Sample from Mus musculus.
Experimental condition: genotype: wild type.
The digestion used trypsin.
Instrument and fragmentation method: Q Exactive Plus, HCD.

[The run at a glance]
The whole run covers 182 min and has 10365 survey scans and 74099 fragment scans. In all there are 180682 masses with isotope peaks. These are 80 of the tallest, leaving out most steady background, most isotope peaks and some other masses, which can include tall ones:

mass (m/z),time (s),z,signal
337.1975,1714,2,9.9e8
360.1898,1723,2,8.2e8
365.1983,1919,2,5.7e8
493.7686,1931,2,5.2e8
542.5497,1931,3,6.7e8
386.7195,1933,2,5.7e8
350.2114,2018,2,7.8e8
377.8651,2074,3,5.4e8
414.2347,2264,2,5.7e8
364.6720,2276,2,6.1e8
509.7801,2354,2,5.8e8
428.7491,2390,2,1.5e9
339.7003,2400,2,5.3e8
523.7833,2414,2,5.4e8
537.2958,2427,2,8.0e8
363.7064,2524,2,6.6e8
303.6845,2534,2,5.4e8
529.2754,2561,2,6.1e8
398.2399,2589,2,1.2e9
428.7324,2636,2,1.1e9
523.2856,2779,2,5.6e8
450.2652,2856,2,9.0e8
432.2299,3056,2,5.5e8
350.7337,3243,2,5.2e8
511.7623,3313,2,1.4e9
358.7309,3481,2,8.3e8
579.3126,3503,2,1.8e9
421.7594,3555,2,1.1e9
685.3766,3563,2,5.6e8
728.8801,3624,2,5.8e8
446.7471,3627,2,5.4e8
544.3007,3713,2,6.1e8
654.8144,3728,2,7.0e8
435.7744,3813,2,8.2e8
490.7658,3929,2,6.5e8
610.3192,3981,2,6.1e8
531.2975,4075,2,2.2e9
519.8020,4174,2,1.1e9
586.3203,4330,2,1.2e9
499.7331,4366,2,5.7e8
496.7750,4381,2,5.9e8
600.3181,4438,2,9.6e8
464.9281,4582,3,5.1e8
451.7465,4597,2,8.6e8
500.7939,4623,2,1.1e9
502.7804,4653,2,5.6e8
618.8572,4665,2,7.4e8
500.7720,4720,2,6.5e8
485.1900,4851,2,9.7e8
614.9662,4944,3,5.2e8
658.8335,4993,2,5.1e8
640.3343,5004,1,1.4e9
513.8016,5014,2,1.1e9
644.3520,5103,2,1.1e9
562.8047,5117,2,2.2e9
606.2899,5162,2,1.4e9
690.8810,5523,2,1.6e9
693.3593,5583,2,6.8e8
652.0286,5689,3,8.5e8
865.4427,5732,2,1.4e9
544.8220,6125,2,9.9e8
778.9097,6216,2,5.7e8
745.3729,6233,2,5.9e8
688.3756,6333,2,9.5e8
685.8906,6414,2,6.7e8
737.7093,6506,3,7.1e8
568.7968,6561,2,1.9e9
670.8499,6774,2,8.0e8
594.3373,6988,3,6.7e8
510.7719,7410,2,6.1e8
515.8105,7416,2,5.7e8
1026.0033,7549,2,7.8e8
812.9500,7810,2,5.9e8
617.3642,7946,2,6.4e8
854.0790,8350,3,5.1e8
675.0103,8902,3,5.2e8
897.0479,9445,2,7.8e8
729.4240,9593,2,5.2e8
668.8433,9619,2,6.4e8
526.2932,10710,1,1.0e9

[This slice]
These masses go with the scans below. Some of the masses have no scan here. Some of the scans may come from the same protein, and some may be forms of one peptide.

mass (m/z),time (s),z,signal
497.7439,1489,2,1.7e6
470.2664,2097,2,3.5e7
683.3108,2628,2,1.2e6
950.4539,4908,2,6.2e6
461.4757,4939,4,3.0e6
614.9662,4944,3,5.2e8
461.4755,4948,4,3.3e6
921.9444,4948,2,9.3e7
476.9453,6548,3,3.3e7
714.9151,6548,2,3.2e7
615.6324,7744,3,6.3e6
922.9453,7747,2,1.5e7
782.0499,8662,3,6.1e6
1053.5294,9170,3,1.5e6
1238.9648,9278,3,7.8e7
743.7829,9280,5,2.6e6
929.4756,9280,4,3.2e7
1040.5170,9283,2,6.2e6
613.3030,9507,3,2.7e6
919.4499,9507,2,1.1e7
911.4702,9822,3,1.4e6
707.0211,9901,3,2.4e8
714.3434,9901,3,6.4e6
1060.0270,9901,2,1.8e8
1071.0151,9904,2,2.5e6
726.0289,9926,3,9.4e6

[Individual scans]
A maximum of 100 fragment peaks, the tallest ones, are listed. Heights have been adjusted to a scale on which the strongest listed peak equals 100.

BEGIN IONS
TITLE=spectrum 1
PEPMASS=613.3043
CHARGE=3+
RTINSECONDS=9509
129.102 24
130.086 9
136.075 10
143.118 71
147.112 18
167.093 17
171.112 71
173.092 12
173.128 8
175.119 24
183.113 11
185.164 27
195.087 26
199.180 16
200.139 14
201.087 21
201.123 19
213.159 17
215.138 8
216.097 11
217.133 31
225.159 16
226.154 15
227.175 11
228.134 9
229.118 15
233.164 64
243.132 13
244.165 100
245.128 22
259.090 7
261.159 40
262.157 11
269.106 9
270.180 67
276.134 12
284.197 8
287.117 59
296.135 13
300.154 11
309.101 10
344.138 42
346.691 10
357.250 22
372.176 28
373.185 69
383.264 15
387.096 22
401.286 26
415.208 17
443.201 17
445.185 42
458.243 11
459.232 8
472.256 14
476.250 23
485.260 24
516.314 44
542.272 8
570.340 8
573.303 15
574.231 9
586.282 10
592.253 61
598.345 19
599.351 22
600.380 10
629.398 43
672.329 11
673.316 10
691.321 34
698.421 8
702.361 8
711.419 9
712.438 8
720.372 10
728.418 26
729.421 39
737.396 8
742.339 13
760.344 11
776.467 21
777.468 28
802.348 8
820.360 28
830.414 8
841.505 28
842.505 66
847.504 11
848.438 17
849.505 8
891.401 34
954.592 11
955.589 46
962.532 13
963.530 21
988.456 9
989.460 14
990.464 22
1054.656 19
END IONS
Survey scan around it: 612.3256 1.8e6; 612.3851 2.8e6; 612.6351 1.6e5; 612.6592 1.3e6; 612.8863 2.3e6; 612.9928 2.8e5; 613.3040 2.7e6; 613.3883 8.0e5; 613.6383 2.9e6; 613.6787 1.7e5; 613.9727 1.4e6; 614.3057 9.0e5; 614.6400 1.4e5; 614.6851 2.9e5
Ions assigned:
y2 +HM	287.117
y3 +G	344.138
y4 +T	445.185
y5 +F	592.253
y6 +V	691.321
y7 +E	820.360
y8 +A	891.401
y9 +V	990.464
b2 +FL	261.159
b4 +SQ	476.250
b5 +P	573.303
b6 +F	720.372
y2-H2O	269.106
y6-H2O	673.316
y7-H2O	802.348
b4-H2O	458.243
b6-H2O	702.361
b7-H2O	830.414
a2	233.164
int TGH	296.135
int VAE	300.154
int QPF	373.185
int FTGH	443.201
int PFQV	472.256
int PFQVAE	672.329
Plausible peptides:
* FLSQPFQVAEVFTGHM | 0.99
Source protein: ATP synthase F(1) complex catalytic subunit beta, mitochondrial (Atp5f1b, P56480)

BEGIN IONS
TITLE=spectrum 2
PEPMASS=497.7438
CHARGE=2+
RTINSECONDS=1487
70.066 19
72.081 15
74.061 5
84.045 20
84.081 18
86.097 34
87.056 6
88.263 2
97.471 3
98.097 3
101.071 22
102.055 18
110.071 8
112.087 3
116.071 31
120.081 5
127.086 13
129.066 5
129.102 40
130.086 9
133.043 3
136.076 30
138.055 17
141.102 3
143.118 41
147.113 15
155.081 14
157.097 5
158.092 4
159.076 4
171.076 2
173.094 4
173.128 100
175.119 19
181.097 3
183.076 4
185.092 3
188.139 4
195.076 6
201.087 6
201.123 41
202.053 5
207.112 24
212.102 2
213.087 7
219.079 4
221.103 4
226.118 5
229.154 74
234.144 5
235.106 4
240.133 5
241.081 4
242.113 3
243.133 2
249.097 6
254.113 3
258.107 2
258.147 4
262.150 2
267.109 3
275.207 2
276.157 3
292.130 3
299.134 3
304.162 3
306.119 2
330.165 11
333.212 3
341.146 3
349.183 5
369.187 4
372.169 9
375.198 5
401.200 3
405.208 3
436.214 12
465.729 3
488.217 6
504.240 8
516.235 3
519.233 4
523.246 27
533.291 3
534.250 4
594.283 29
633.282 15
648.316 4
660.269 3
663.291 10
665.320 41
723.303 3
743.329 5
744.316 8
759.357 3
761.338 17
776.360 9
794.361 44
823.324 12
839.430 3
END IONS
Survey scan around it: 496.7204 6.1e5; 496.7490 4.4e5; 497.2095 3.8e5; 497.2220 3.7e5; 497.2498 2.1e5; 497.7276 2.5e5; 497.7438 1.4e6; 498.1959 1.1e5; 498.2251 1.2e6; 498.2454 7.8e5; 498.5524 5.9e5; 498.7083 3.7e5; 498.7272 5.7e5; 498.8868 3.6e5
Ions assigned:
y1 +R	175.119
y2 +S	262.150
y3 +S	349.183
y4 +S	436.214
y5 +S	523.246
y6 +A	594.283
y7 +A	665.320
y8 +E	794.361
b2 +SL	201.123
b3 +E	330.165
b4 +A	401.200
y1-NH3	158.092
a2	173.128
imm. E-H2O	84.045
imm. L/I	86.097
imm. E	102.055
imm. R-NH3	112.087
Plausible peptides:
* SLEAASSSSR | 0.99
Source protein: Large ribosomal subunit protein mL46 (Mrpl46, Q9EQI8)

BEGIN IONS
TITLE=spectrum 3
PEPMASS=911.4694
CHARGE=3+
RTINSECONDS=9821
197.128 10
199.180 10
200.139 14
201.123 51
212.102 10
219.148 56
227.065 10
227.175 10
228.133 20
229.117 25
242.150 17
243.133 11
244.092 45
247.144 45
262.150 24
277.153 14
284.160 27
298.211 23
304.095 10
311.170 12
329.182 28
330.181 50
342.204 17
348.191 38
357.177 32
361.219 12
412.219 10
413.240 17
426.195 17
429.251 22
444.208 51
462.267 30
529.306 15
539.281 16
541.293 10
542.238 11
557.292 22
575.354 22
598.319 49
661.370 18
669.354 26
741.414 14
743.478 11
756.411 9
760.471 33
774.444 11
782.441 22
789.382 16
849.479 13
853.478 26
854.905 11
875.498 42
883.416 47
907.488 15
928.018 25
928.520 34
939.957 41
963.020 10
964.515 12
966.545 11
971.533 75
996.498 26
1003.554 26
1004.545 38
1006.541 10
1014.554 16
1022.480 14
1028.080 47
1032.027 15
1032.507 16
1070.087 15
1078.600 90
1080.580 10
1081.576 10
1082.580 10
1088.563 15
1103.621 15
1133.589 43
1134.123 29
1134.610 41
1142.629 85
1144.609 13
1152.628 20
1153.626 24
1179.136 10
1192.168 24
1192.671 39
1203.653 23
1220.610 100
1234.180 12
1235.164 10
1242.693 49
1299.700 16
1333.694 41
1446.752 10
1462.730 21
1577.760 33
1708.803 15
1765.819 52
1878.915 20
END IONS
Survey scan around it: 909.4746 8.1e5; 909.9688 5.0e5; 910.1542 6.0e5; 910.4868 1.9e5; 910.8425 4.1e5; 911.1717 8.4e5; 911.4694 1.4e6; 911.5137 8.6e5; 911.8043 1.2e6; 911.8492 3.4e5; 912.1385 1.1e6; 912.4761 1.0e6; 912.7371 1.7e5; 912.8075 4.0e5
Ions assigned:
y2 +SR	262.150
y3 +V	361.219
y4 +T	462.267
y5 +L	575.354
y6 +K(+57.02)	760.471
y7 +D	875.498
y8 +E	1004.545
y9 +E	1133.589
y10 +S	1220.610
y11 +L	1333.694
y12 +E	1462.730
y13 +D	1577.760
y13(2+)	789.382
y14 +M	1708.803
y14(2+)	854.905
y15 +G	1765.819
y15(2+)	883.416
y16 +L	1878.915
y16(2+)	939.957
y17(2+) +I	996.498
y18(2+) +A	1032.027
y19(2+) +I	1088.563
b2 +SL	201.123
b3 +Q	329.182
b4 +D	444.208
b5 +I	557.292
b7 +IA	741.414
b3-H2O	311.170
b4-H2O	426.195
b5-H2O	539.281
int IIA	298.211
int GMD	304.095
int DII	342.204
int LQD	357.177
int DIIA	413.240
Plausible peptides:
* SLQDIIAILGMDELSEEDK(+57.02)LTVSR | 0.90
Source protein: ATP synthase F(1) complex catalytic subunit beta, mitochondrial (Atp5f1b, P56480)

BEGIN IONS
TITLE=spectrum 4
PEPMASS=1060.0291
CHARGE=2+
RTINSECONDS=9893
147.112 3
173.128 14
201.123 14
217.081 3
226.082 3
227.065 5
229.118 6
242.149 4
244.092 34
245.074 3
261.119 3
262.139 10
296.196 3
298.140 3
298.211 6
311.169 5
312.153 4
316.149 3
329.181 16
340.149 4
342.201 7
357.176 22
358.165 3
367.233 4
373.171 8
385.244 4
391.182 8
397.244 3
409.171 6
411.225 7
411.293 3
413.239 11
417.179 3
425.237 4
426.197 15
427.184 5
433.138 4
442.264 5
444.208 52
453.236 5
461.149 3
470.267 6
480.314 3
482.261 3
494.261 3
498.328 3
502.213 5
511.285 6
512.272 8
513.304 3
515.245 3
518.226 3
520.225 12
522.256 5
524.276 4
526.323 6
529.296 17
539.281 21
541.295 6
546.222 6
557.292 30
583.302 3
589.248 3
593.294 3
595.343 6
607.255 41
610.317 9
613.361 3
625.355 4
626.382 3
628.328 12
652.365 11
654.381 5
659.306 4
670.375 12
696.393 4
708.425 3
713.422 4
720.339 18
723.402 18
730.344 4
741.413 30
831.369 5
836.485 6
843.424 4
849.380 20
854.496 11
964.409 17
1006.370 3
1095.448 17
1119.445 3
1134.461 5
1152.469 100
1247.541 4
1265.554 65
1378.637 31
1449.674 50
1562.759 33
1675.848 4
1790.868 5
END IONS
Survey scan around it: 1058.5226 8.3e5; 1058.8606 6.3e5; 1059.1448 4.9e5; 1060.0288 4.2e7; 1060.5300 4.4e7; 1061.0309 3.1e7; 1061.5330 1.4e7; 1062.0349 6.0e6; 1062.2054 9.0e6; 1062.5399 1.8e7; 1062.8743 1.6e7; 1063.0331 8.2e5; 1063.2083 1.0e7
Relative to scan 3, the neutral mass is about 613.34 Da lighter. Shared peaks include that scan's b2, b3, b4, b5 and b7. Shifted by that mass: scan 3's y10 to 607.255 (y5 here), y11 to 720.339 (y6 here), y12 to 849.380 (y7 here), y13 to 964.409 (y8 here), y14 to 1095.448 (y9 here).
Ions assigned:
y1 +K	147.112
y2 +D	262.139
y3 +E	391.182
y4 +E	520.225
y5 +S	607.255
y6 +L	720.339
y7 +E	849.380
y8 +D	964.409
y9 +M	1095.448
y10 +G	1152.469
y11 +L	1265.554
y12 +I	1378.637
y13 +A	1449.674
y14 +I	1562.759
y15 +I	1675.848
y16 +D	1790.868
b2 +SL	201.123
b3 +Q	329.181
b4 +D	444.208
b5 +I	557.292
b6 +I	670.375
b7 +A	741.413
b8 +I	854.496
y3-H2O	373.171
y4-H2O	502.213
y5-H2O	589.248
y7-H2O	831.369
y10-H2O	1134.461
y11-H2O	1247.541
b3-H2O	311.169
b3-NH3	312.153
b4-H2O	426.197
b4-NH3	427.184
b5-H2O	539.281
b6-H2O	652.365
b7-H2O	723.402
b8-H2O	836.485
a2	173.128
a5	529.296
a7	713.422
int SE	217.081
int DE-H2O	227.065
int DI	229.118
int LQ	242.149
int QD	244.092
int DE	245.074
int IIA	298.211
int DII	342.201
int LQD	357.176
int IIAI	411.293
int DIIA	413.239
int LGMD	417.179
int GMDE	433.138
int SEED	461.149
Plausible peptides:
* SLQDIIAILGMDELSEEDK | 0.99
Source protein: ATP synthase F(1) complex catalytic subunit beta, mitochondrial (Atp5f1b, P56480)

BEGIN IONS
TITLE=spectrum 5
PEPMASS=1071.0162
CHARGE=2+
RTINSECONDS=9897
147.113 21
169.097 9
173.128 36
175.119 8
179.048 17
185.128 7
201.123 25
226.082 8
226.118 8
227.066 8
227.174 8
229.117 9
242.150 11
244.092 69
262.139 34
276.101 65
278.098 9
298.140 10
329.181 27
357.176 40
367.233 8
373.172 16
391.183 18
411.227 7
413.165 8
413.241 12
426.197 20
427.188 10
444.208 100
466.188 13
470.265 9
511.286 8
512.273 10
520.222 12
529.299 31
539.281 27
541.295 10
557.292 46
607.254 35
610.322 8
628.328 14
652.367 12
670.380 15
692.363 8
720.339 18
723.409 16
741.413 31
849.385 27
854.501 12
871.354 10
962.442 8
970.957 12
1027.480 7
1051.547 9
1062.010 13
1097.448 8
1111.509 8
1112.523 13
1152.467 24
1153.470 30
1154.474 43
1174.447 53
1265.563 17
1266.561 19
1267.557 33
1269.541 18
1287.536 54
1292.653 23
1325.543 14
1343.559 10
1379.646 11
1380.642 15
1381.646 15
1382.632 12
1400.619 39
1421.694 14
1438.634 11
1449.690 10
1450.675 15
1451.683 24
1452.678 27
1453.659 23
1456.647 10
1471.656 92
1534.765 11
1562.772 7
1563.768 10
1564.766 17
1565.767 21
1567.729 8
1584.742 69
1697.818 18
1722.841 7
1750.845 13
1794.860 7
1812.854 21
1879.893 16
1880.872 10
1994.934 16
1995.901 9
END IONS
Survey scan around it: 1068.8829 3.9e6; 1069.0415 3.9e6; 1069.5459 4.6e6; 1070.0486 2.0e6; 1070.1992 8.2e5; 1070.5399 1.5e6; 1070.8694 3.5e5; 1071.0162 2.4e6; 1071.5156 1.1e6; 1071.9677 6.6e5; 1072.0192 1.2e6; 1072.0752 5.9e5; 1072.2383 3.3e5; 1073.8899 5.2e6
Against scan 4, the neutral mass is about 21.97 Da heavier. Shared peaks include that scan's b8, y1, y2, y3, y4, y5, y6 and y7. Moved by the same mass: scan 4's y10 to 1174.447, y11 to 1287.536, y12 to 1400.619, y13 to 1471.656, y14 to 1584.742.
Ions assigned:
y1 +K	147.113
y2 +D	262.139
y3 +E	391.183
y4 +E	520.222
y5 +S	607.254
y6 +L	720.339
y7 +E	849.385
y10 +GMD(+21.98)	1174.447
y11 +L	1287.536
y12 +I	1400.619
y13 +A	1471.656
y14 +I	1584.742
y15 +I	1697.818
y16 +D	1812.854
y17(2+) +Q	970.957
b2 +SL	201.123
b3 +Q	329.181
b4 +D	444.208
b5 +I	557.292
b6 +I	670.380
b7 +A	741.413
b8 +I	854.501
b12	1292.653
b13 +E	1421.694
b14 +L	1534.765
b16 +SE	1750.845
b17 +E	1879.893
b18 +D	1994.934
y3-H2O	373.172
y13-H2O	1453.659
y17-NH3(2+)	962.442
b4-H2O	426.197
b5-H2O	539.281
b6-H2O	652.367
b7-H2O	723.409
a2	173.128
a5	529.299
parent-H2O(2+)	1062.010
int IA	185.128
int II	227.174
int DI	229.117
int LQ	242.150
int QD	244.092
int LQD	357.176
int DIIA	413.241
Plausible peptides:
* SLQDIIAILGMDELSEEDK with a sodium ion in place of a proton (+21.982 Da) (unlocalised) | 0.90
Source protein: ATP synthase F(1) complex catalytic subunit beta, mitochondrial (Atp5f1b, P56480)

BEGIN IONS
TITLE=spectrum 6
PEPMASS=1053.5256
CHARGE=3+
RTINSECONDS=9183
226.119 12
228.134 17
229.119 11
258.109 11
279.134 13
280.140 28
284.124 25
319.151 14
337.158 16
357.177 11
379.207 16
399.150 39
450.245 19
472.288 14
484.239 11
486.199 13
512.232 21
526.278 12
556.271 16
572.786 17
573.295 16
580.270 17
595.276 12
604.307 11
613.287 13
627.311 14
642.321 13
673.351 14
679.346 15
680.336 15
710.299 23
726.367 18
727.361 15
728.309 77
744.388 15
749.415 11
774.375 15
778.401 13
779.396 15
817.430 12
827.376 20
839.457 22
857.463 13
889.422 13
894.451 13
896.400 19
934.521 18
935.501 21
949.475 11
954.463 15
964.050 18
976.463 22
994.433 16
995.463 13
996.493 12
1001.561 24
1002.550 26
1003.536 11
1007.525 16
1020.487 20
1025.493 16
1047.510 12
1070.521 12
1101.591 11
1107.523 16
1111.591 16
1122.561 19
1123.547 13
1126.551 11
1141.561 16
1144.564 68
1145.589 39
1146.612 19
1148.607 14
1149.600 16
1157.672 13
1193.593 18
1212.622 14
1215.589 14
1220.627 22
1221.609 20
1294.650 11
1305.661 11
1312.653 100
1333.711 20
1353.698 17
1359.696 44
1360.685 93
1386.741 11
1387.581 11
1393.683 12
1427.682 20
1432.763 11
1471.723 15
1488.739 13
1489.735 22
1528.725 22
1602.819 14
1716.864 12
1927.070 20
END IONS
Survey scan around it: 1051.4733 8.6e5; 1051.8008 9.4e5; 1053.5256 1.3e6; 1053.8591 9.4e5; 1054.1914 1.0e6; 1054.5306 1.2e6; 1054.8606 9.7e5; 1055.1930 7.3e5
Ions assigned:
y5	556.271
y6 +A	627.311
y7 +F	774.375
y9 +TT	976.463
y10 +A	1047.510
y11 +P	1144.564
y11(2+)	572.786
y12 +A	1215.589
y13 +P	1312.653
y14 +D	1427.682
y15 +T	1528.725
y20(2+)	1020.487
b7	673.351
b8 +A	744.388
b9 +I	857.463
y11-H2O	1126.551
y13-H2O	1294.650
b8-H2O	726.367
b8-NH3	727.361
b9-H2O	839.457
b11-H2O	1101.591
int PAD	284.124
int PADD	399.150
int PADDL	512.232
Plausible peptides:
* GSITSVQAIYVPADDLTDPAPATTFAHLDAT | 0.90
Source protein: ATP synthase F(1) complex catalytic subunit beta, mitochondrial (Atp5f1b, P56480)

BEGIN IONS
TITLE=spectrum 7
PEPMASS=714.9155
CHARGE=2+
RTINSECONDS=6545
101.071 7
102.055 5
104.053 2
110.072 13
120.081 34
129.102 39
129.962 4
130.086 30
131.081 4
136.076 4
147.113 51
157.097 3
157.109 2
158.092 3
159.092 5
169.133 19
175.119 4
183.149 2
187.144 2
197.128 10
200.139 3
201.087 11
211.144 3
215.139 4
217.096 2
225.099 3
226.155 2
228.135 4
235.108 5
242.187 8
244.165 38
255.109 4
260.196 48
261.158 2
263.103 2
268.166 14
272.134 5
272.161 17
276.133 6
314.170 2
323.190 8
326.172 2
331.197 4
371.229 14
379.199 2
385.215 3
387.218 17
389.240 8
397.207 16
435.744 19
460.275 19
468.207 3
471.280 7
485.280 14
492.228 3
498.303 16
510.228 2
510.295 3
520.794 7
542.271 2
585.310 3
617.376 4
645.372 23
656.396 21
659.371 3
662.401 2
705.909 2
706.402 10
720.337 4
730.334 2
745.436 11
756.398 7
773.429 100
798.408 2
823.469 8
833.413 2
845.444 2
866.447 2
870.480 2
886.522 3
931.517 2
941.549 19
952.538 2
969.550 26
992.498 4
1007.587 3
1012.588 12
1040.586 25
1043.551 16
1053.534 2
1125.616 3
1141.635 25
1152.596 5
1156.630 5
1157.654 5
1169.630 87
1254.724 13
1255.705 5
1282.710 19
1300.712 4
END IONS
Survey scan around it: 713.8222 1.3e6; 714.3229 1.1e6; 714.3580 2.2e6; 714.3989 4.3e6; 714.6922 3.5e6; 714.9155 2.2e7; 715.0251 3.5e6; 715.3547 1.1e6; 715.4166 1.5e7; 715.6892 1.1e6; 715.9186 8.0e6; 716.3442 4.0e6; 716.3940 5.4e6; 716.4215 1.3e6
Ions assigned:
y1 +K	147.113
y2 +L	260.196
y3 +E	389.240
y4 +A	460.275
y6 +PV	656.396
y8 +FQ	931.517
b2 +RD	272.134
b3 +L	385.215
b4 +L	498.303
b5 +F	645.372
b6 +Q	773.429
b6(2+)	387.218
b7 +P	870.480
b7(2+)	435.744
b8 +V	969.550
b8(2+)	485.280
b9 +A	1040.586
b9(2+)	520.794
b10 +E	1169.630
b11 +L	1282.710
y1-H2O	129.102
y1-NH3	130.086
y2-H2O	242.187
y3-H2O	371.229
b2-NH3	255.109
b6-NH3	756.398
b10-NH3	1152.596
a5	617.376
a6	745.436
a8	941.549
a9	1012.588
a10	1141.635
a11	1254.724
parent-H2O(2+)	705.909
parent-NH3(2+)	706.402
int PV-CO	169.133
int PV	197.128
int AE	201.087
int LF	261.158
int PVA	268.166
int FQ	276.133
int AEL	314.170
int PVAE	397.207
int PVAEL	510.295
imm. Q	101.071
imm. E	102.055
imm. F	120.081
Plausible peptides:
* RDLLFQPVAELK | 0.99
Source protein: ATP-dependent 6-phosphofructokinase, platelet type (Pfkp, Q9WUA3)
Probably co-isolated: DRLPLLDIAC(+57.02)NK/2 at m/z 714.39, with y6 720.337, b7 823.469, y7 833.413, b9 1007.587, y9 1043.551, y10 1156.630

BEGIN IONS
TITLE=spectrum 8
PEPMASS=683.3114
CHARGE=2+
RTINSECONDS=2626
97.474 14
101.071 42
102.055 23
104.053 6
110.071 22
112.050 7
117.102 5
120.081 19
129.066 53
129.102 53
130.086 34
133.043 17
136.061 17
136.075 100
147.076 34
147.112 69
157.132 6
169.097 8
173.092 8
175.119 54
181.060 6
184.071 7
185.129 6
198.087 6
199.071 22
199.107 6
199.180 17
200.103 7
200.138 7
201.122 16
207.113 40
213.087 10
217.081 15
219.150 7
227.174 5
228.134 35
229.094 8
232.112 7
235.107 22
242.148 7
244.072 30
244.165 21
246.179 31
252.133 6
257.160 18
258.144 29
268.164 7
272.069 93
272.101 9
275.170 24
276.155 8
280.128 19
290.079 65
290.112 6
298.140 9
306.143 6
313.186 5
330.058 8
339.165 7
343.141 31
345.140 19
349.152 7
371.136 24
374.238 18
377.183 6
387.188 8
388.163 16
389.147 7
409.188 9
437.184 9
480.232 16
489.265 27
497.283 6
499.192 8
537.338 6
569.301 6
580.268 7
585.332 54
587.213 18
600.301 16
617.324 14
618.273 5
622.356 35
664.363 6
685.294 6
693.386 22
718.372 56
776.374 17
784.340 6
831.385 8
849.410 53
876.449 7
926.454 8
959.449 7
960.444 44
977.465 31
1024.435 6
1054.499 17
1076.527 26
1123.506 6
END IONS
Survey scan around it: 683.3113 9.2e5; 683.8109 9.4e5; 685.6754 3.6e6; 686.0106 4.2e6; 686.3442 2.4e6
Ions assigned:
y1 +K	147.112
y2 +Q	275.170
y3 +V	374.238
y4 +D	489.265
y5 +Q	617.324
y6 +T	718.372
y7 +M	849.410
y8 +Q	977.465
y9 +V	1076.527
b2 +EC(+57.02)	290.079
b3 +V	389.147
y1-H2O	129.102
y1-NH3	130.086
y2-H2O	257.160
y2-NH3	258.144
y5-NH3	600.301
y8-H2O	959.449
y8-NH3	960.444
y8-H2O(2+)	480.232
b2-H2O	272.069
b3-H2O	371.136
b4-H2O	499.192
a1	102.055
int TQD	345.140
int C(+57.02)VQ	388.163
imm. Q	101.071
imm. M	104.053
imm. C(cam)	133.043
Plausible peptides:
* EC(+57.02)VQMTQDVQK | 0.99
Source protein: ATP-dependent 6-phosphofructokinase, platelet type (Pfkp, Q9WUA3)

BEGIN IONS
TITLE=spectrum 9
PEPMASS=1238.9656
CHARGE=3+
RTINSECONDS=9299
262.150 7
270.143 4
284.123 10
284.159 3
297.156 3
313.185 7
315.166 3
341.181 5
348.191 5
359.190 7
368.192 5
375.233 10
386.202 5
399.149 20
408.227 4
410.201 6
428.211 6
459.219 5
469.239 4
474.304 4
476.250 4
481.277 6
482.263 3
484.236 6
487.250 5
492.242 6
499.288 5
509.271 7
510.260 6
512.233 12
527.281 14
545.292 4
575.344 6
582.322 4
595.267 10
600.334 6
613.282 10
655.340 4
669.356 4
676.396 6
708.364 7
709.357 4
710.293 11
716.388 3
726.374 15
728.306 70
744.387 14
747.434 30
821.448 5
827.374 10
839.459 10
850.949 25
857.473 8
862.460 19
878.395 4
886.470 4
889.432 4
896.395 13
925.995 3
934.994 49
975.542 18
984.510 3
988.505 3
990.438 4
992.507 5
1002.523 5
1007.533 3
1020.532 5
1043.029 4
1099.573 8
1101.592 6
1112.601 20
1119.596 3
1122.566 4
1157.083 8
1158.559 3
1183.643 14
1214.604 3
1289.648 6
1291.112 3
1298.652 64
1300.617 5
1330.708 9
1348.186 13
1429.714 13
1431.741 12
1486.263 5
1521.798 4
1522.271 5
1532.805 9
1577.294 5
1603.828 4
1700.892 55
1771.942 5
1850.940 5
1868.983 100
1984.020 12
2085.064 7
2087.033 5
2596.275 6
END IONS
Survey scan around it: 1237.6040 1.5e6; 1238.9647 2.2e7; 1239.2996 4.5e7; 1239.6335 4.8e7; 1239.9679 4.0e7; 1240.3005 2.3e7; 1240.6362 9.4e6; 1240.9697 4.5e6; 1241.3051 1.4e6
Relative to scan 6, the neutral mass is about 556.32 Da heavier. Shared peaks include scan 6's b8 and b9. Shifted by that mass: scan 6's y5 to 1112.601 (y10 here), y6 to 1183.643 (y11 here), y7 to 1330.708 (y12 here), y9 to 1532.805 (y14 here), y10 to 1603.828 (y15 here).
Ions assigned:
y2 +SR	262.150
y3 +L	375.233
y4 +V	474.304
y5 +T	575.344
y6 +T	676.396
y7 +A	747.434
y8 +D	862.460
y9 +L	975.542
y10 +H	1112.601
y11 +A	1183.643
y12 +F	1330.708
y13 +T	1431.741
y13(2+)	716.388
y14 +T	1532.805
y15 +A	1603.828
y16 +P	1700.892
y16(2+)	850.949
y17 +A	1771.942
y17(2+)	886.470
y18 +P	1868.983
y18(2+)	934.994
y19 +D	1984.020
y19(2+)	992.507
y20 +T	2085.064
y20(2+)	1043.029
y21(2+) +L	1099.573
y22(2+) +D	1157.083
y23(2+) +D	1214.604
y25 +PA	2596.275
y25(2+)	1298.652
y26(2+) +V	1348.186
y27(2+) +Y	1429.714
y28(2+) +I	1486.263
b4	359.190
b6 +SV	545.292
b8 +QA	744.387
b9 +I	857.473
b10 +Y	1020.532
b11 +V	1119.596
y18-H2O(2+)	925.995
y25-H2O(2+)	1289.648
y30-NH3(2+)	1577.294
b4-H2O	341.181
b5-H2O	428.211
b6-H2O	527.281
b7-H2O	655.340
b8-H2O	726.374
b9-H2O	839.459
b10-H2O	1002.523
b11-H2O	1101.592
int PAT	270.143
int PAD	284.123
int SVQ-H2O	297.156
int QAI	313.185
int SVQ	315.166
int AIY	348.191
int SVQA	386.202
int PADD	399.149
int QAIY	476.250
int PADDL	512.233
int PADDLT	613.282
Plausible peptides:
* GSITSVQAIYVPADDLTDPAPATTFAHLDATTVLSR | 0.99
Source protein: ATP synthase F(1) complex catalytic subunit beta, mitochondrial (Atp5f1b, P56480)

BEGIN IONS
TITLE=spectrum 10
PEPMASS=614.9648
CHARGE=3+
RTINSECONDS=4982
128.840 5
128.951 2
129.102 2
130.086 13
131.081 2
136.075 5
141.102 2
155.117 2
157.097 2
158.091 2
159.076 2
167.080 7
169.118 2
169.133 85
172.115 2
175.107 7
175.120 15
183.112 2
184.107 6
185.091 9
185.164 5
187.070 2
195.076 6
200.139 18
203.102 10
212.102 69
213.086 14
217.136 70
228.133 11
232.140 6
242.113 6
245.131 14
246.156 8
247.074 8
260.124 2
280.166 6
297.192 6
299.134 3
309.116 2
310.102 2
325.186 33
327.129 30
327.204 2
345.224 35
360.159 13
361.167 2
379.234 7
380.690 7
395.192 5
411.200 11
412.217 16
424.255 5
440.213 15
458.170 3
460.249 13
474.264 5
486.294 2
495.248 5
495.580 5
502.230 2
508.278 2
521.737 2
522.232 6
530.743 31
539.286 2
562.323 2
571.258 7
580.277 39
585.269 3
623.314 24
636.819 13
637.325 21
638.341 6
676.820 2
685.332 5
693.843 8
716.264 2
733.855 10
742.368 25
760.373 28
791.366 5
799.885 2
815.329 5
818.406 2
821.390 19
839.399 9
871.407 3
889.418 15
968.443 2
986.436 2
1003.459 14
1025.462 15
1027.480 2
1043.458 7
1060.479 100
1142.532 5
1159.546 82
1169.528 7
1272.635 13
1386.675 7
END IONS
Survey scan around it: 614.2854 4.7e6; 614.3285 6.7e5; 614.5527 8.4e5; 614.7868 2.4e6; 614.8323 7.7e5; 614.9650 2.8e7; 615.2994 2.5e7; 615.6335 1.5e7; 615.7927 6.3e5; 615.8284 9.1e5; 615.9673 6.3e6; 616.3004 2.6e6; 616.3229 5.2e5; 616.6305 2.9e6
Ions assigned:
y1 +R	175.120
y2 +A	246.156
y3 +V	345.224
y4 +D	460.249
y5 +Y	623.314
y6 +H	760.373
y6(2+)	380.690
y7 +E	889.418
y8 +N	1003.459
y8(2+)	502.230
y9 +G	1060.479
y9(2+)	530.743
y10 +V	1159.546
y10(2+)	580.277
y11 +I	1272.635
y11(2+)	636.819
y12 +N	1386.675
y12(2+)	693.843
y13(2+) +P	742.368
y13(3+)	495.248
y14(2+) +D	799.885
b2 +IM	245.131
b3 +D	360.159
b5 +PN	571.258
y1-NH3	158.091
y7-H2O	871.407
y8-NH3	986.436
y9-NH3	1043.458
y9-H2O(2+)	521.737
y9-NH3(2+)	522.232
y10-NH3	1142.532
y12-NH3(2+)	685.332
y13-NH3(2+)	733.855
y14-NH3(2+)	791.366
a2	217.136
int VG-CO	129.102
int VG	157.097
int PN-CO	184.107
int DP-CO	185.091
int NI-CO	200.139
int PN	212.102
int DP	213.086
int NI	228.133
int MD	247.074
int PNI	325.186
int DPN	327.129
int NIV	327.204
int PNIV	424.255
int DPNI	440.213
int MDPN	458.170
imm. Y	136.075
y13(3+) 13C	495.580
Plausible peptides:
* IMDPNIVGNEHYDVAR | 0.99
Source protein: ATP synthase F(1) complex catalytic subunit beta, mitochondrial (Atp5f1b, P56480)

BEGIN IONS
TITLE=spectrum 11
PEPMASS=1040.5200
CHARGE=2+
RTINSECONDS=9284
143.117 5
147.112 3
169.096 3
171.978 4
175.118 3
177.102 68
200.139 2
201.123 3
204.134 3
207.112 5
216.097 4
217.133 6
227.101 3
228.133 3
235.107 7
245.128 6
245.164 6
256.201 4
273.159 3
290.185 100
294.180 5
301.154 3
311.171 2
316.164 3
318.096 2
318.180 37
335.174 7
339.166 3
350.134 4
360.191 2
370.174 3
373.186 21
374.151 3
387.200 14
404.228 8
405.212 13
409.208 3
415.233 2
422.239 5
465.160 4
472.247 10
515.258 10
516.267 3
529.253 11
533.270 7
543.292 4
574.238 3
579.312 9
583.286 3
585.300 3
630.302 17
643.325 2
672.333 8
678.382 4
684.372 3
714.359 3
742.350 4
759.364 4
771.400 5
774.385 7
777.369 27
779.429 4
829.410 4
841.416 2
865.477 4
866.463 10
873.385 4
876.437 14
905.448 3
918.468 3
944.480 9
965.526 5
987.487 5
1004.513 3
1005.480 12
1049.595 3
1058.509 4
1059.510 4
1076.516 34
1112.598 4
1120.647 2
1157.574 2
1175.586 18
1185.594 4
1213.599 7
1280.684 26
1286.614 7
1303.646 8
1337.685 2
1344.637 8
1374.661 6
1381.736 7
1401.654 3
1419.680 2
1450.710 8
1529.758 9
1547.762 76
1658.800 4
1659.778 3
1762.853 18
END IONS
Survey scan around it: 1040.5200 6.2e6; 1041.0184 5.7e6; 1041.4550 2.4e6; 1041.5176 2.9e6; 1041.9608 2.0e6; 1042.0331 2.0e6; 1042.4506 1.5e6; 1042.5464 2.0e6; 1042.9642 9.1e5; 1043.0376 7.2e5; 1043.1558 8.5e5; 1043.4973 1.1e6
Ions assigned:
y1 +K	147.112
y2 +G	204.134
y3 +M	335.174
y5 +GH	529.253
y6 +T	630.302
y7 +F	777.369
y8 +V	876.437
y9 +E	1005.480
y10 +A	1076.516
y11 +V	1175.586
y14 +PFQ	1547.762
y14(2+)	774.385
y16 +SQ	1762.853
b2 +(+57.02)-FL	318.180
b3 +S	405.212
b4 +Q	533.270
b7 +PFQ	905.448
b8 +V	1004.513
y7-H2O	759.364
y10-H2O	1058.509
y11-H2O	1157.574
y12-NH3	1286.614
y12-H2O(2+)	643.325
y14-H2O	1529.758
y15-NH3	1658.800
y15-H2O(2+)	829.410
b3-H2O	387.200
b4-H2O	515.258
b8-NH3	987.487
a1	177.102
a2	290.185
int QV-CO	200.139
int LS	201.123
int SQ	216.097
int PF-CO	217.133
int QV	228.133
int PF	245.128
int QPF	373.186
int PFQVA	543.292
int PFQVAE	672.333
y10-H2O 13C	1059.510
Plausible peptides:
* (+57.02)-FLSQPFQVAEVFTGHMGK | 0.70
* something unlisted | 0.30
Source protein: ATP synthase F(1) complex catalytic subunit beta, mitochondrial (Atp5f1b, P56480), if the peptide is right

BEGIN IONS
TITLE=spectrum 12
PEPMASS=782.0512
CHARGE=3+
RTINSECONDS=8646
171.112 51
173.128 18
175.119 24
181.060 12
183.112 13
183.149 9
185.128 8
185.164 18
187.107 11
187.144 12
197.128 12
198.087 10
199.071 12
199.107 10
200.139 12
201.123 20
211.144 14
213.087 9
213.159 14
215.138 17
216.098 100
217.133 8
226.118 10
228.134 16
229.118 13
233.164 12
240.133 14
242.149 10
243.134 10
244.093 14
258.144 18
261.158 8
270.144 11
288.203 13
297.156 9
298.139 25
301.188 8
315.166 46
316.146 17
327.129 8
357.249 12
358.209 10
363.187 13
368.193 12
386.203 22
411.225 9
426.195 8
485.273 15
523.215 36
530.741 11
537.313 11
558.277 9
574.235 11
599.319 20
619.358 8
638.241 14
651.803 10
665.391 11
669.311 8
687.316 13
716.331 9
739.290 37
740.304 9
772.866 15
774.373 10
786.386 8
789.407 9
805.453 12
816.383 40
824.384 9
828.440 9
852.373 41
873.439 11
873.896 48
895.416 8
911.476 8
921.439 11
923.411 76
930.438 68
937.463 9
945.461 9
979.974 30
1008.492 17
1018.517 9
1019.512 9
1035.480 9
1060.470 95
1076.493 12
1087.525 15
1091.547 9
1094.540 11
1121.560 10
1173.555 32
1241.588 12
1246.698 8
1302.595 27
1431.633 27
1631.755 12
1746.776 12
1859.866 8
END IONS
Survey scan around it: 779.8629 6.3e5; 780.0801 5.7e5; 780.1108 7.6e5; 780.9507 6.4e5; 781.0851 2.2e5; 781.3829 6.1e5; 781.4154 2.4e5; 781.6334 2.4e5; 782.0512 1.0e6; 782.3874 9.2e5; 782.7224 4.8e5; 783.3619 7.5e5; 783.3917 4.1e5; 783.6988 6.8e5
Ions assigned:
y3 +SEK	363.187
y4 +C(+57.02)	523.215
y5 +D	638.241
y6 +T	739.290
y7 +L	852.373
y8 +A	923.411
y9 +H	1060.470
y9(2+)	530.741
y10 +I	1173.555
y11 +E	1302.595
y11(2+)	651.803
y12 +E	1431.633
y12(2+)	716.331
y13(2+) +L	772.866
y14 +S	1631.755
y14(2+)	816.383
y15 +D	1746.776
y15(2+)	873.896
y16 +L	1859.866
y16(2+)	930.438
y17(2+) +V	979.974
y19(2+) +SQ	1087.525
b2 +AV	171.112
b3 +S	258.144
b4 +Q	386.203
b5 +V	485.273
y16-H2O(2+)	921.439
y18-NH3(2+)	1035.480
b3-H2O	240.133
b4-H2O	368.193
a4	358.209
int SL-CO	173.128
int SL-H2O	183.112
int AL	185.128
int VL-CO	185.164
int VS	187.107
int LT-CO	187.144
int LT-H2O	197.128
int SQ-H2O	198.087
int QV-CO	200.139
int SL	201.123
int VL	213.159
int LT	215.138
int SQ	216.098
int QV	228.134
int LD	229.118
int LE	243.134
int VSQ-H2O	297.156
int VSQ	315.166
Plausible peptides:
* AVSQVLDSLEEIHALTDC(+57.02)SEK | 0.99
Source protein: Peripheral plasma membrane protein CASK (Cask, O70589)

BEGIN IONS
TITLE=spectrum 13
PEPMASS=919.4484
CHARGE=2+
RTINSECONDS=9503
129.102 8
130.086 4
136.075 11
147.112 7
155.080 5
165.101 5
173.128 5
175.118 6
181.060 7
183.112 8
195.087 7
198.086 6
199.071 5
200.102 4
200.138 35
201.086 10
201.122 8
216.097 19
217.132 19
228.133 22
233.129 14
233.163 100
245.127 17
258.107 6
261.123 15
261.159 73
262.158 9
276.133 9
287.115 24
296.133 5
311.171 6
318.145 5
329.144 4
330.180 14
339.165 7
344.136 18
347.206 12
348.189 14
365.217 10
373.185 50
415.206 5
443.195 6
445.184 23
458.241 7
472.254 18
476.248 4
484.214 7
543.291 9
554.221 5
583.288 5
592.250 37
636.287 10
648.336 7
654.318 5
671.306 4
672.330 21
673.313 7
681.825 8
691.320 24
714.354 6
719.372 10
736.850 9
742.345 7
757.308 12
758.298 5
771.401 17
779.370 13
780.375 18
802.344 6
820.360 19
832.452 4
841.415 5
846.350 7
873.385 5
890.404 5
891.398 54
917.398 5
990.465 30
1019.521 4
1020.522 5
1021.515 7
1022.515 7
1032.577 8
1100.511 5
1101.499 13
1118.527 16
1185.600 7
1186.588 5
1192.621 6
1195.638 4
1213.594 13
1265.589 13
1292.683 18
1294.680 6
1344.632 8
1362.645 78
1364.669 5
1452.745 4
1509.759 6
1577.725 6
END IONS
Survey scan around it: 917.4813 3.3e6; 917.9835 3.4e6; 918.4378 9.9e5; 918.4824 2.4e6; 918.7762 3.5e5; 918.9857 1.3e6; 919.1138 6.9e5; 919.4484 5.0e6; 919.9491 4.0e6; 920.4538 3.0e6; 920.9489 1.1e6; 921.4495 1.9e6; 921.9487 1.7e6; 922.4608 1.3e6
Same neutral mass as scan 1, at another charge and at about the same time. Shared peaks include scan 1's y2, y3, y4, y5, y6, y7, y8 and y9.
Ions assigned:
y2 +HM	287.115
y3 +G	344.136
y4 +T	445.184
y5 +F	592.250
y6 +V	691.320
y7 +E	820.360
y8 +A	891.398
y9 +V	990.465
y10 +Q	1118.527
y11 +F	1265.589
y12 +P	1362.645
y12(2+)	681.825
y14 +SQ	1577.725
b2 +FL	261.159
b3 +S	348.189
b4 +Q	476.248
y6-H2O	673.313
y7-H2O	802.344
y8-H2O	873.385
y10-H2O	1100.511
y10-NH3	1101.499
y12-H2O	1344.632
y13-H2O(2+)	736.850
b3-H2O	330.180
b4-H2O	458.241
a2	233.163
int LS-CO	173.128
int LS-H2O	183.112
int GH	195.087
int SQ-H2O	198.086
int QV-CO	200.138
int AE	201.086
int LS	201.122
int SQ	216.097
int PF-CO	217.132
int QV	228.133
int PF	245.127
int FQ	276.133
int TGH	296.133
int QPF	373.185
int PFQV	472.254
int PFQVA	543.291
int PFQVAE	672.330
Plausible peptides:
* FLSQPFQVAEVFTGHM | 0.99
Source protein: ATP synthase F(1) complex catalytic subunit beta, mitochondrial (Atp5f1b, P56480)

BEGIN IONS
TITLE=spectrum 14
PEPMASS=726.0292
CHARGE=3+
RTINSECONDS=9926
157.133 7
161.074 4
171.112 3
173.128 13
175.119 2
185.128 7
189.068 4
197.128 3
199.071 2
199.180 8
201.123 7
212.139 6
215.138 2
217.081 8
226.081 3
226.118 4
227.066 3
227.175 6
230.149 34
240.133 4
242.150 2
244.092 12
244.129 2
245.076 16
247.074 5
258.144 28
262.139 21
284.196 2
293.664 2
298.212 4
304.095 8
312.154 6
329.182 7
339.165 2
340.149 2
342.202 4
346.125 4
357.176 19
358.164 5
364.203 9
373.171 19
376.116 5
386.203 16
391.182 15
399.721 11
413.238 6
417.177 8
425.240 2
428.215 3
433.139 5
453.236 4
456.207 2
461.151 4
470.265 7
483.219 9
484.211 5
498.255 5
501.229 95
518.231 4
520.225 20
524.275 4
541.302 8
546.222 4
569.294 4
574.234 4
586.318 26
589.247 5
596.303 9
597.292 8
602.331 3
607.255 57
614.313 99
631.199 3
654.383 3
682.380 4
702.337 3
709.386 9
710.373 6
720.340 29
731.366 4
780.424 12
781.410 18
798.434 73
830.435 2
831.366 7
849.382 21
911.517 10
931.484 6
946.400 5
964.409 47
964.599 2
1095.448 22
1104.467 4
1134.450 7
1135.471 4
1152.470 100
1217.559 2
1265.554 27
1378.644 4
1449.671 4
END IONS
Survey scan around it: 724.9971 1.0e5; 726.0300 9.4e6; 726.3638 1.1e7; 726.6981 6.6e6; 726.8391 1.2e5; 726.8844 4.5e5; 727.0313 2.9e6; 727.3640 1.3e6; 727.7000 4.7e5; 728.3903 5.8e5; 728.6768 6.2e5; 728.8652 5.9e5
Against scan 4, this peptide measures about 57.02 Da heavier. The peaks in common include that scan's y6, y7, y8, y9, y10, y11, y12 and y13. Moved by the same mass: scan 4's b2 to 258.144, b3 to 386.203, b4 to 501.229, b5 to 614.313, b7 to 798.434.
Ions assigned:
y2 +DK	262.139
y3 +E	391.182
y4 +E	520.225
y5 +S	607.255
y6 +L	720.340
y7 +E	849.382
y8 +D	964.409
y9 +M	1095.448
y10 +G	1152.470
y11 +L	1265.554
y12 +I	1378.644
y13 +A	1449.671
b2 +(+57.02)-SL	258.144
b3 +Q	386.203
b4 +D	501.229
b5 +I	614.313
b7 +IA	798.434
b8 +I	911.517
y2-H2O	244.129
y3-H2O	373.171
y5-H2O	589.247
y7-H2O	831.366
y8-H2O	946.400
y10-H2O	1134.450
b2-H2O	240.133
b4-H2O	483.219
b5-H2O	596.303
b5-NH3	597.292
b6-H2O	709.386
b6-NH3	710.373
b7-H2O	780.424
b7-NH3	781.410
a2	230.149
a5	586.318
int IA-CO	157.133
int GM-CO	161.074
int LG	171.112
int LS-CO	173.128
int IA	185.128
int GM	189.068
int SE-H2O	199.071
int II-CO	199.180
int LS	201.123
int SE	217.081
int DE-H2O	227.066
int II	227.175
int LQ	242.150
int QD	244.092
int DE	245.076
int MD	247.074
int ILG	284.196
int IIA	298.212
int GMD	304.095
int DII	342.202
int SEE	346.125
int LQD	357.176
int MDE	376.116
int DIIA	413.238
int LGMD	417.177
int GMDE	433.139
int SEED	461.151
Plausible peptides:
* (+57.02)-SLQDIIAILGMDELSEEDK | 0.70
* something unlisted | 0.30
Source protein: ATP synthase F(1) complex catalytic subunit beta, mitochondrial (Atp5f1b, P56480), if the peptide is right

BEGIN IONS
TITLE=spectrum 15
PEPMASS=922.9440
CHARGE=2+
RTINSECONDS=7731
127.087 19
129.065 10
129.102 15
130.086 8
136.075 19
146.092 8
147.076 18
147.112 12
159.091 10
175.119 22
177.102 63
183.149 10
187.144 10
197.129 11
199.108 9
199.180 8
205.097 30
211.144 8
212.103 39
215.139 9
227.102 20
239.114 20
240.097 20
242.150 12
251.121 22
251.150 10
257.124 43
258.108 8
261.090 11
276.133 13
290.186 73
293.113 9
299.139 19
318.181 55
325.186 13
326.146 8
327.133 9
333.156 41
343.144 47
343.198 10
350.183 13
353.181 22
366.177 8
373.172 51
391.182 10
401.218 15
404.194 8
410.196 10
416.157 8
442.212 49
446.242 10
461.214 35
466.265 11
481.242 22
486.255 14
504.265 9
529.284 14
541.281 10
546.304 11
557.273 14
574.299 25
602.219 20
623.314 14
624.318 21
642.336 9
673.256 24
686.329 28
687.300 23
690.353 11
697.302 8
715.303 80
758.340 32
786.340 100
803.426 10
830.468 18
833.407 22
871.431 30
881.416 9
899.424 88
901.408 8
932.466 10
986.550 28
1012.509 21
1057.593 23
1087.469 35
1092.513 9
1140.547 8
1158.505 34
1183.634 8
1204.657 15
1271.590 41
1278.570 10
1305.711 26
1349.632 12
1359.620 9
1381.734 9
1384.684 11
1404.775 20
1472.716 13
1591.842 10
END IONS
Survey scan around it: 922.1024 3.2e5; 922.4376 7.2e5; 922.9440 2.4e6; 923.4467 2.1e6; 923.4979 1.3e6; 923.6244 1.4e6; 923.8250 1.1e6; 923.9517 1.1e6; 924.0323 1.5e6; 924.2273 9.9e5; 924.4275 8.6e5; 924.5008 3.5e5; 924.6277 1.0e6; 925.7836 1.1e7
Ions assigned:
y1 +Q	147.076
y3 +PE	373.172
y4 +L	486.255
y5 +H	623.314
y7 +YD	901.408
y9 +GE	1087.469
y10 +A	1158.505
y11 +L	1271.590
y12 +I	1384.684
b2 +GF	205.097
b3 +Q	333.156
b4 +Q	461.214
b5 +I	574.299
b13	1472.716
y1-H2O	129.065
y2-H2O	258.108
b5-NH3	557.273
a2	177.102
a5	546.304
int LAG	242.150
int DHL	366.177
int FQQ	404.194
int YDH	416.157
imm. Y	136.075
Plausible peptides:
* GFQQILAGEYDHLPEQ | 0.99
Source protein: ATP synthase F(1) complex catalytic subunit beta, mitochondrial (Atp5f1b, P56480)

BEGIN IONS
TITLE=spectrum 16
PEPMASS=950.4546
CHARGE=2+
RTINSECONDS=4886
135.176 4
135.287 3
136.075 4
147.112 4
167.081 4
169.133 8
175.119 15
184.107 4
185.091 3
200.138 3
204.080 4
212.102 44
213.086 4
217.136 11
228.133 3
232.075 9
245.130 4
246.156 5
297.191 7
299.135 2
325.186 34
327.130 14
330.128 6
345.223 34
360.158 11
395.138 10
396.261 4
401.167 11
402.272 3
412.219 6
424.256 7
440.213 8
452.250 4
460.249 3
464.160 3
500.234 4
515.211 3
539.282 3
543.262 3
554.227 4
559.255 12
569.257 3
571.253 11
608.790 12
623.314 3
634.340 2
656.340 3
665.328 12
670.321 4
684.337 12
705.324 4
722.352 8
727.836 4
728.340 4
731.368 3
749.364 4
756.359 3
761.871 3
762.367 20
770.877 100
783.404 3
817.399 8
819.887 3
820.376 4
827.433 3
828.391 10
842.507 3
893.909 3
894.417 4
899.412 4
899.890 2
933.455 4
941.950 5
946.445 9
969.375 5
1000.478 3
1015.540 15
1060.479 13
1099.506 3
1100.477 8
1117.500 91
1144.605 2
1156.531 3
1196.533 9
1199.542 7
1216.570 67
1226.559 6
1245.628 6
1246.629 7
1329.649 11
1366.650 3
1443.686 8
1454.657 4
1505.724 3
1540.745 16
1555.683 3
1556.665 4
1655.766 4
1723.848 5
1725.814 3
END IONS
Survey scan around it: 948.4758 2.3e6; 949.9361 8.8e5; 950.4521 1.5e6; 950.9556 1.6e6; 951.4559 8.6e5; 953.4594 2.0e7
Compared with scan 10, the neutral mass is about 57.02 Da heavier. Shared peaks include scan 10's b2, b3, b5, y1, y2, y3, y4 and y5. Shifted by that mass, divided by the ion's charge: that scan's y6 to 817.399, y7 to 946.445, y8 to 1060.479, y9 to 1117.500, y9(2+) to 559.255.
Ions assigned:
y1 +R	175.119
y2 +A	246.156
y3 +V	345.223
y4 +D	460.249
y5 +Y	623.314
y6 +H(+57.02)	817.399
y7 +E	946.445
y8 +N	1060.479
y9 +G	1117.500
y9(2+)	559.255
y10 +V	1216.570
y10(2+)	608.790
y11 +I	1329.649
y11(2+)	665.328
y12 +N	1443.686
y12(2+)	722.352
y13 +P	1540.745
y13(2+)	770.877
y14 +D	1655.766
y14(2+)	828.391
y15(2+) +M	893.909
b2 +IM	245.130
b3 +D	360.158
b5 +PN	571.253
b6 +I	684.337
b7 +V	783.404
b13	1555.683
y9-NH3	1100.477
y10-NH3	1199.542
y13-H2O(2+)	761.871
y13-NH3(2+)	762.367
b5-NH3	554.227
a2	217.136
a5	543.262
a6	656.340
int PN-CO	184.107
int DP-CO	185.091
int NI-CO	200.138
int PN	212.102
int DP	213.086
int NI	228.133
int PNI	325.186
int DPN	327.130
int PNIV	424.256
int DPNI	440.213
imm. Y	136.075
y15(2+) 13C	894.417
Plausible peptides:
* IMDPNIVGNEH(+57.02)YDVAR | 0.90
Source protein: ATP synthase F(1) complex catalytic subunit beta, mitochondrial (Atp5f1b, P56480)

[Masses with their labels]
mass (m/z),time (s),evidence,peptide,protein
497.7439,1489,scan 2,SLEAASSSSR,Mrpl46
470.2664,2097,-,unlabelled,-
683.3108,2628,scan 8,EC(+57.02)VQMTQDVQK,Pfkp
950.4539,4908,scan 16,IMDPNIVGNEH(+57.02)YDVAR,Atp5f1b
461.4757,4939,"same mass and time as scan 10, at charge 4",IMDPNIVGNEHYDVAR,Atp5f1b
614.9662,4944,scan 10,IMDPNIVGNEHYDVAR,Atp5f1b
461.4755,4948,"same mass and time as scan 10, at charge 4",IMDPNIVGNEHYDVAR,Atp5f1b
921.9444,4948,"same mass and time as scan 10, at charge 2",IMDPNIVGNEHYDVAR,Atp5f1b
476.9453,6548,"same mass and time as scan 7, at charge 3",RDLLFQPVAELK,Pfkp
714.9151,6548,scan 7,RDLLFQPVAELK,Pfkp
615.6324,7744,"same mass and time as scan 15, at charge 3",GFQQILAGEYDHLPEQ,Atp5f1b
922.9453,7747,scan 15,GFQQILAGEYDHLPEQ,Atp5f1b
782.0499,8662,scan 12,AVSQVLDSLEEIHALTDC(+57.02)SEK,Cask
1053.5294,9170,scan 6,GSITSVQAIYVPADDLTDPAPATTFAHLDAT,Atp5f1b
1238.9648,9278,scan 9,GSITSVQAIYVPADDLTDPAPATTFAHLDATTVLSR,Atp5f1b
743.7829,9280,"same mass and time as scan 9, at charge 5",GSITSVQAIYVPADDLTDPAPATTFAHLDATTVLSR,Atp5f1b
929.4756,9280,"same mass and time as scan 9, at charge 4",GSITSVQAIYVPADDLTDPAPATTFAHLDATTVLSR,Atp5f1b
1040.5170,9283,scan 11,(+57.02)-FLSQPFQVAEVFTGHMGK (uncertain),"Atp5f1b, if the peptide is right"
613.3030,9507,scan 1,FLSQPFQVAEVFTGHM,Atp5f1b
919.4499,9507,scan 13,FLSQPFQVAEVFTGHM,Atp5f1b
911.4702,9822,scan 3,SLQDIIAILGMDELSEEDK(+57.02)LTVSR,Atp5f1b
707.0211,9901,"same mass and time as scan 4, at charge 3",SLQDIIAILGMDELSEEDK,Atp5f1b
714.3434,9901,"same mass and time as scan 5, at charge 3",SLQDIIAILGMDELSEEDK with a sodium ion in place of a proton (+21.982 Da) (unlocalised),Atp5f1b
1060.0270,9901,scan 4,SLQDIIAILGMDELSEEDK,Atp5f1b
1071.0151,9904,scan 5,SLQDIIAILGMDELSEEDK with a sodium ion in place of a proton (+21.982 Da); the site is not settled,Atp5f1b
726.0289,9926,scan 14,(+57.02)-SLQDIIAILGMDELSEEDK (uncertain),"Atp5f1b, if the peptide is right"

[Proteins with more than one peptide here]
- Scans 1, 3, 4, 5, 6, 9, 10, 13, 15 and 16: 7 peptides of ATP synthase F(1) complex catalytic subunit beta, mitochondrial (Atp5f1b, P56480). These scans cover residues 352-387, 407-422, 433-456, 463-478 and 490-505 of its 529 residues. Scans 11 and 14 may belong here too.
- Scans 7 and 8: 2 peptides of ATP-dependent 6-phosphofructokinase, platelet type (Pfkp, Q9WUA3). These scans cover residues 358-368 and 724-735 of its 784 residues.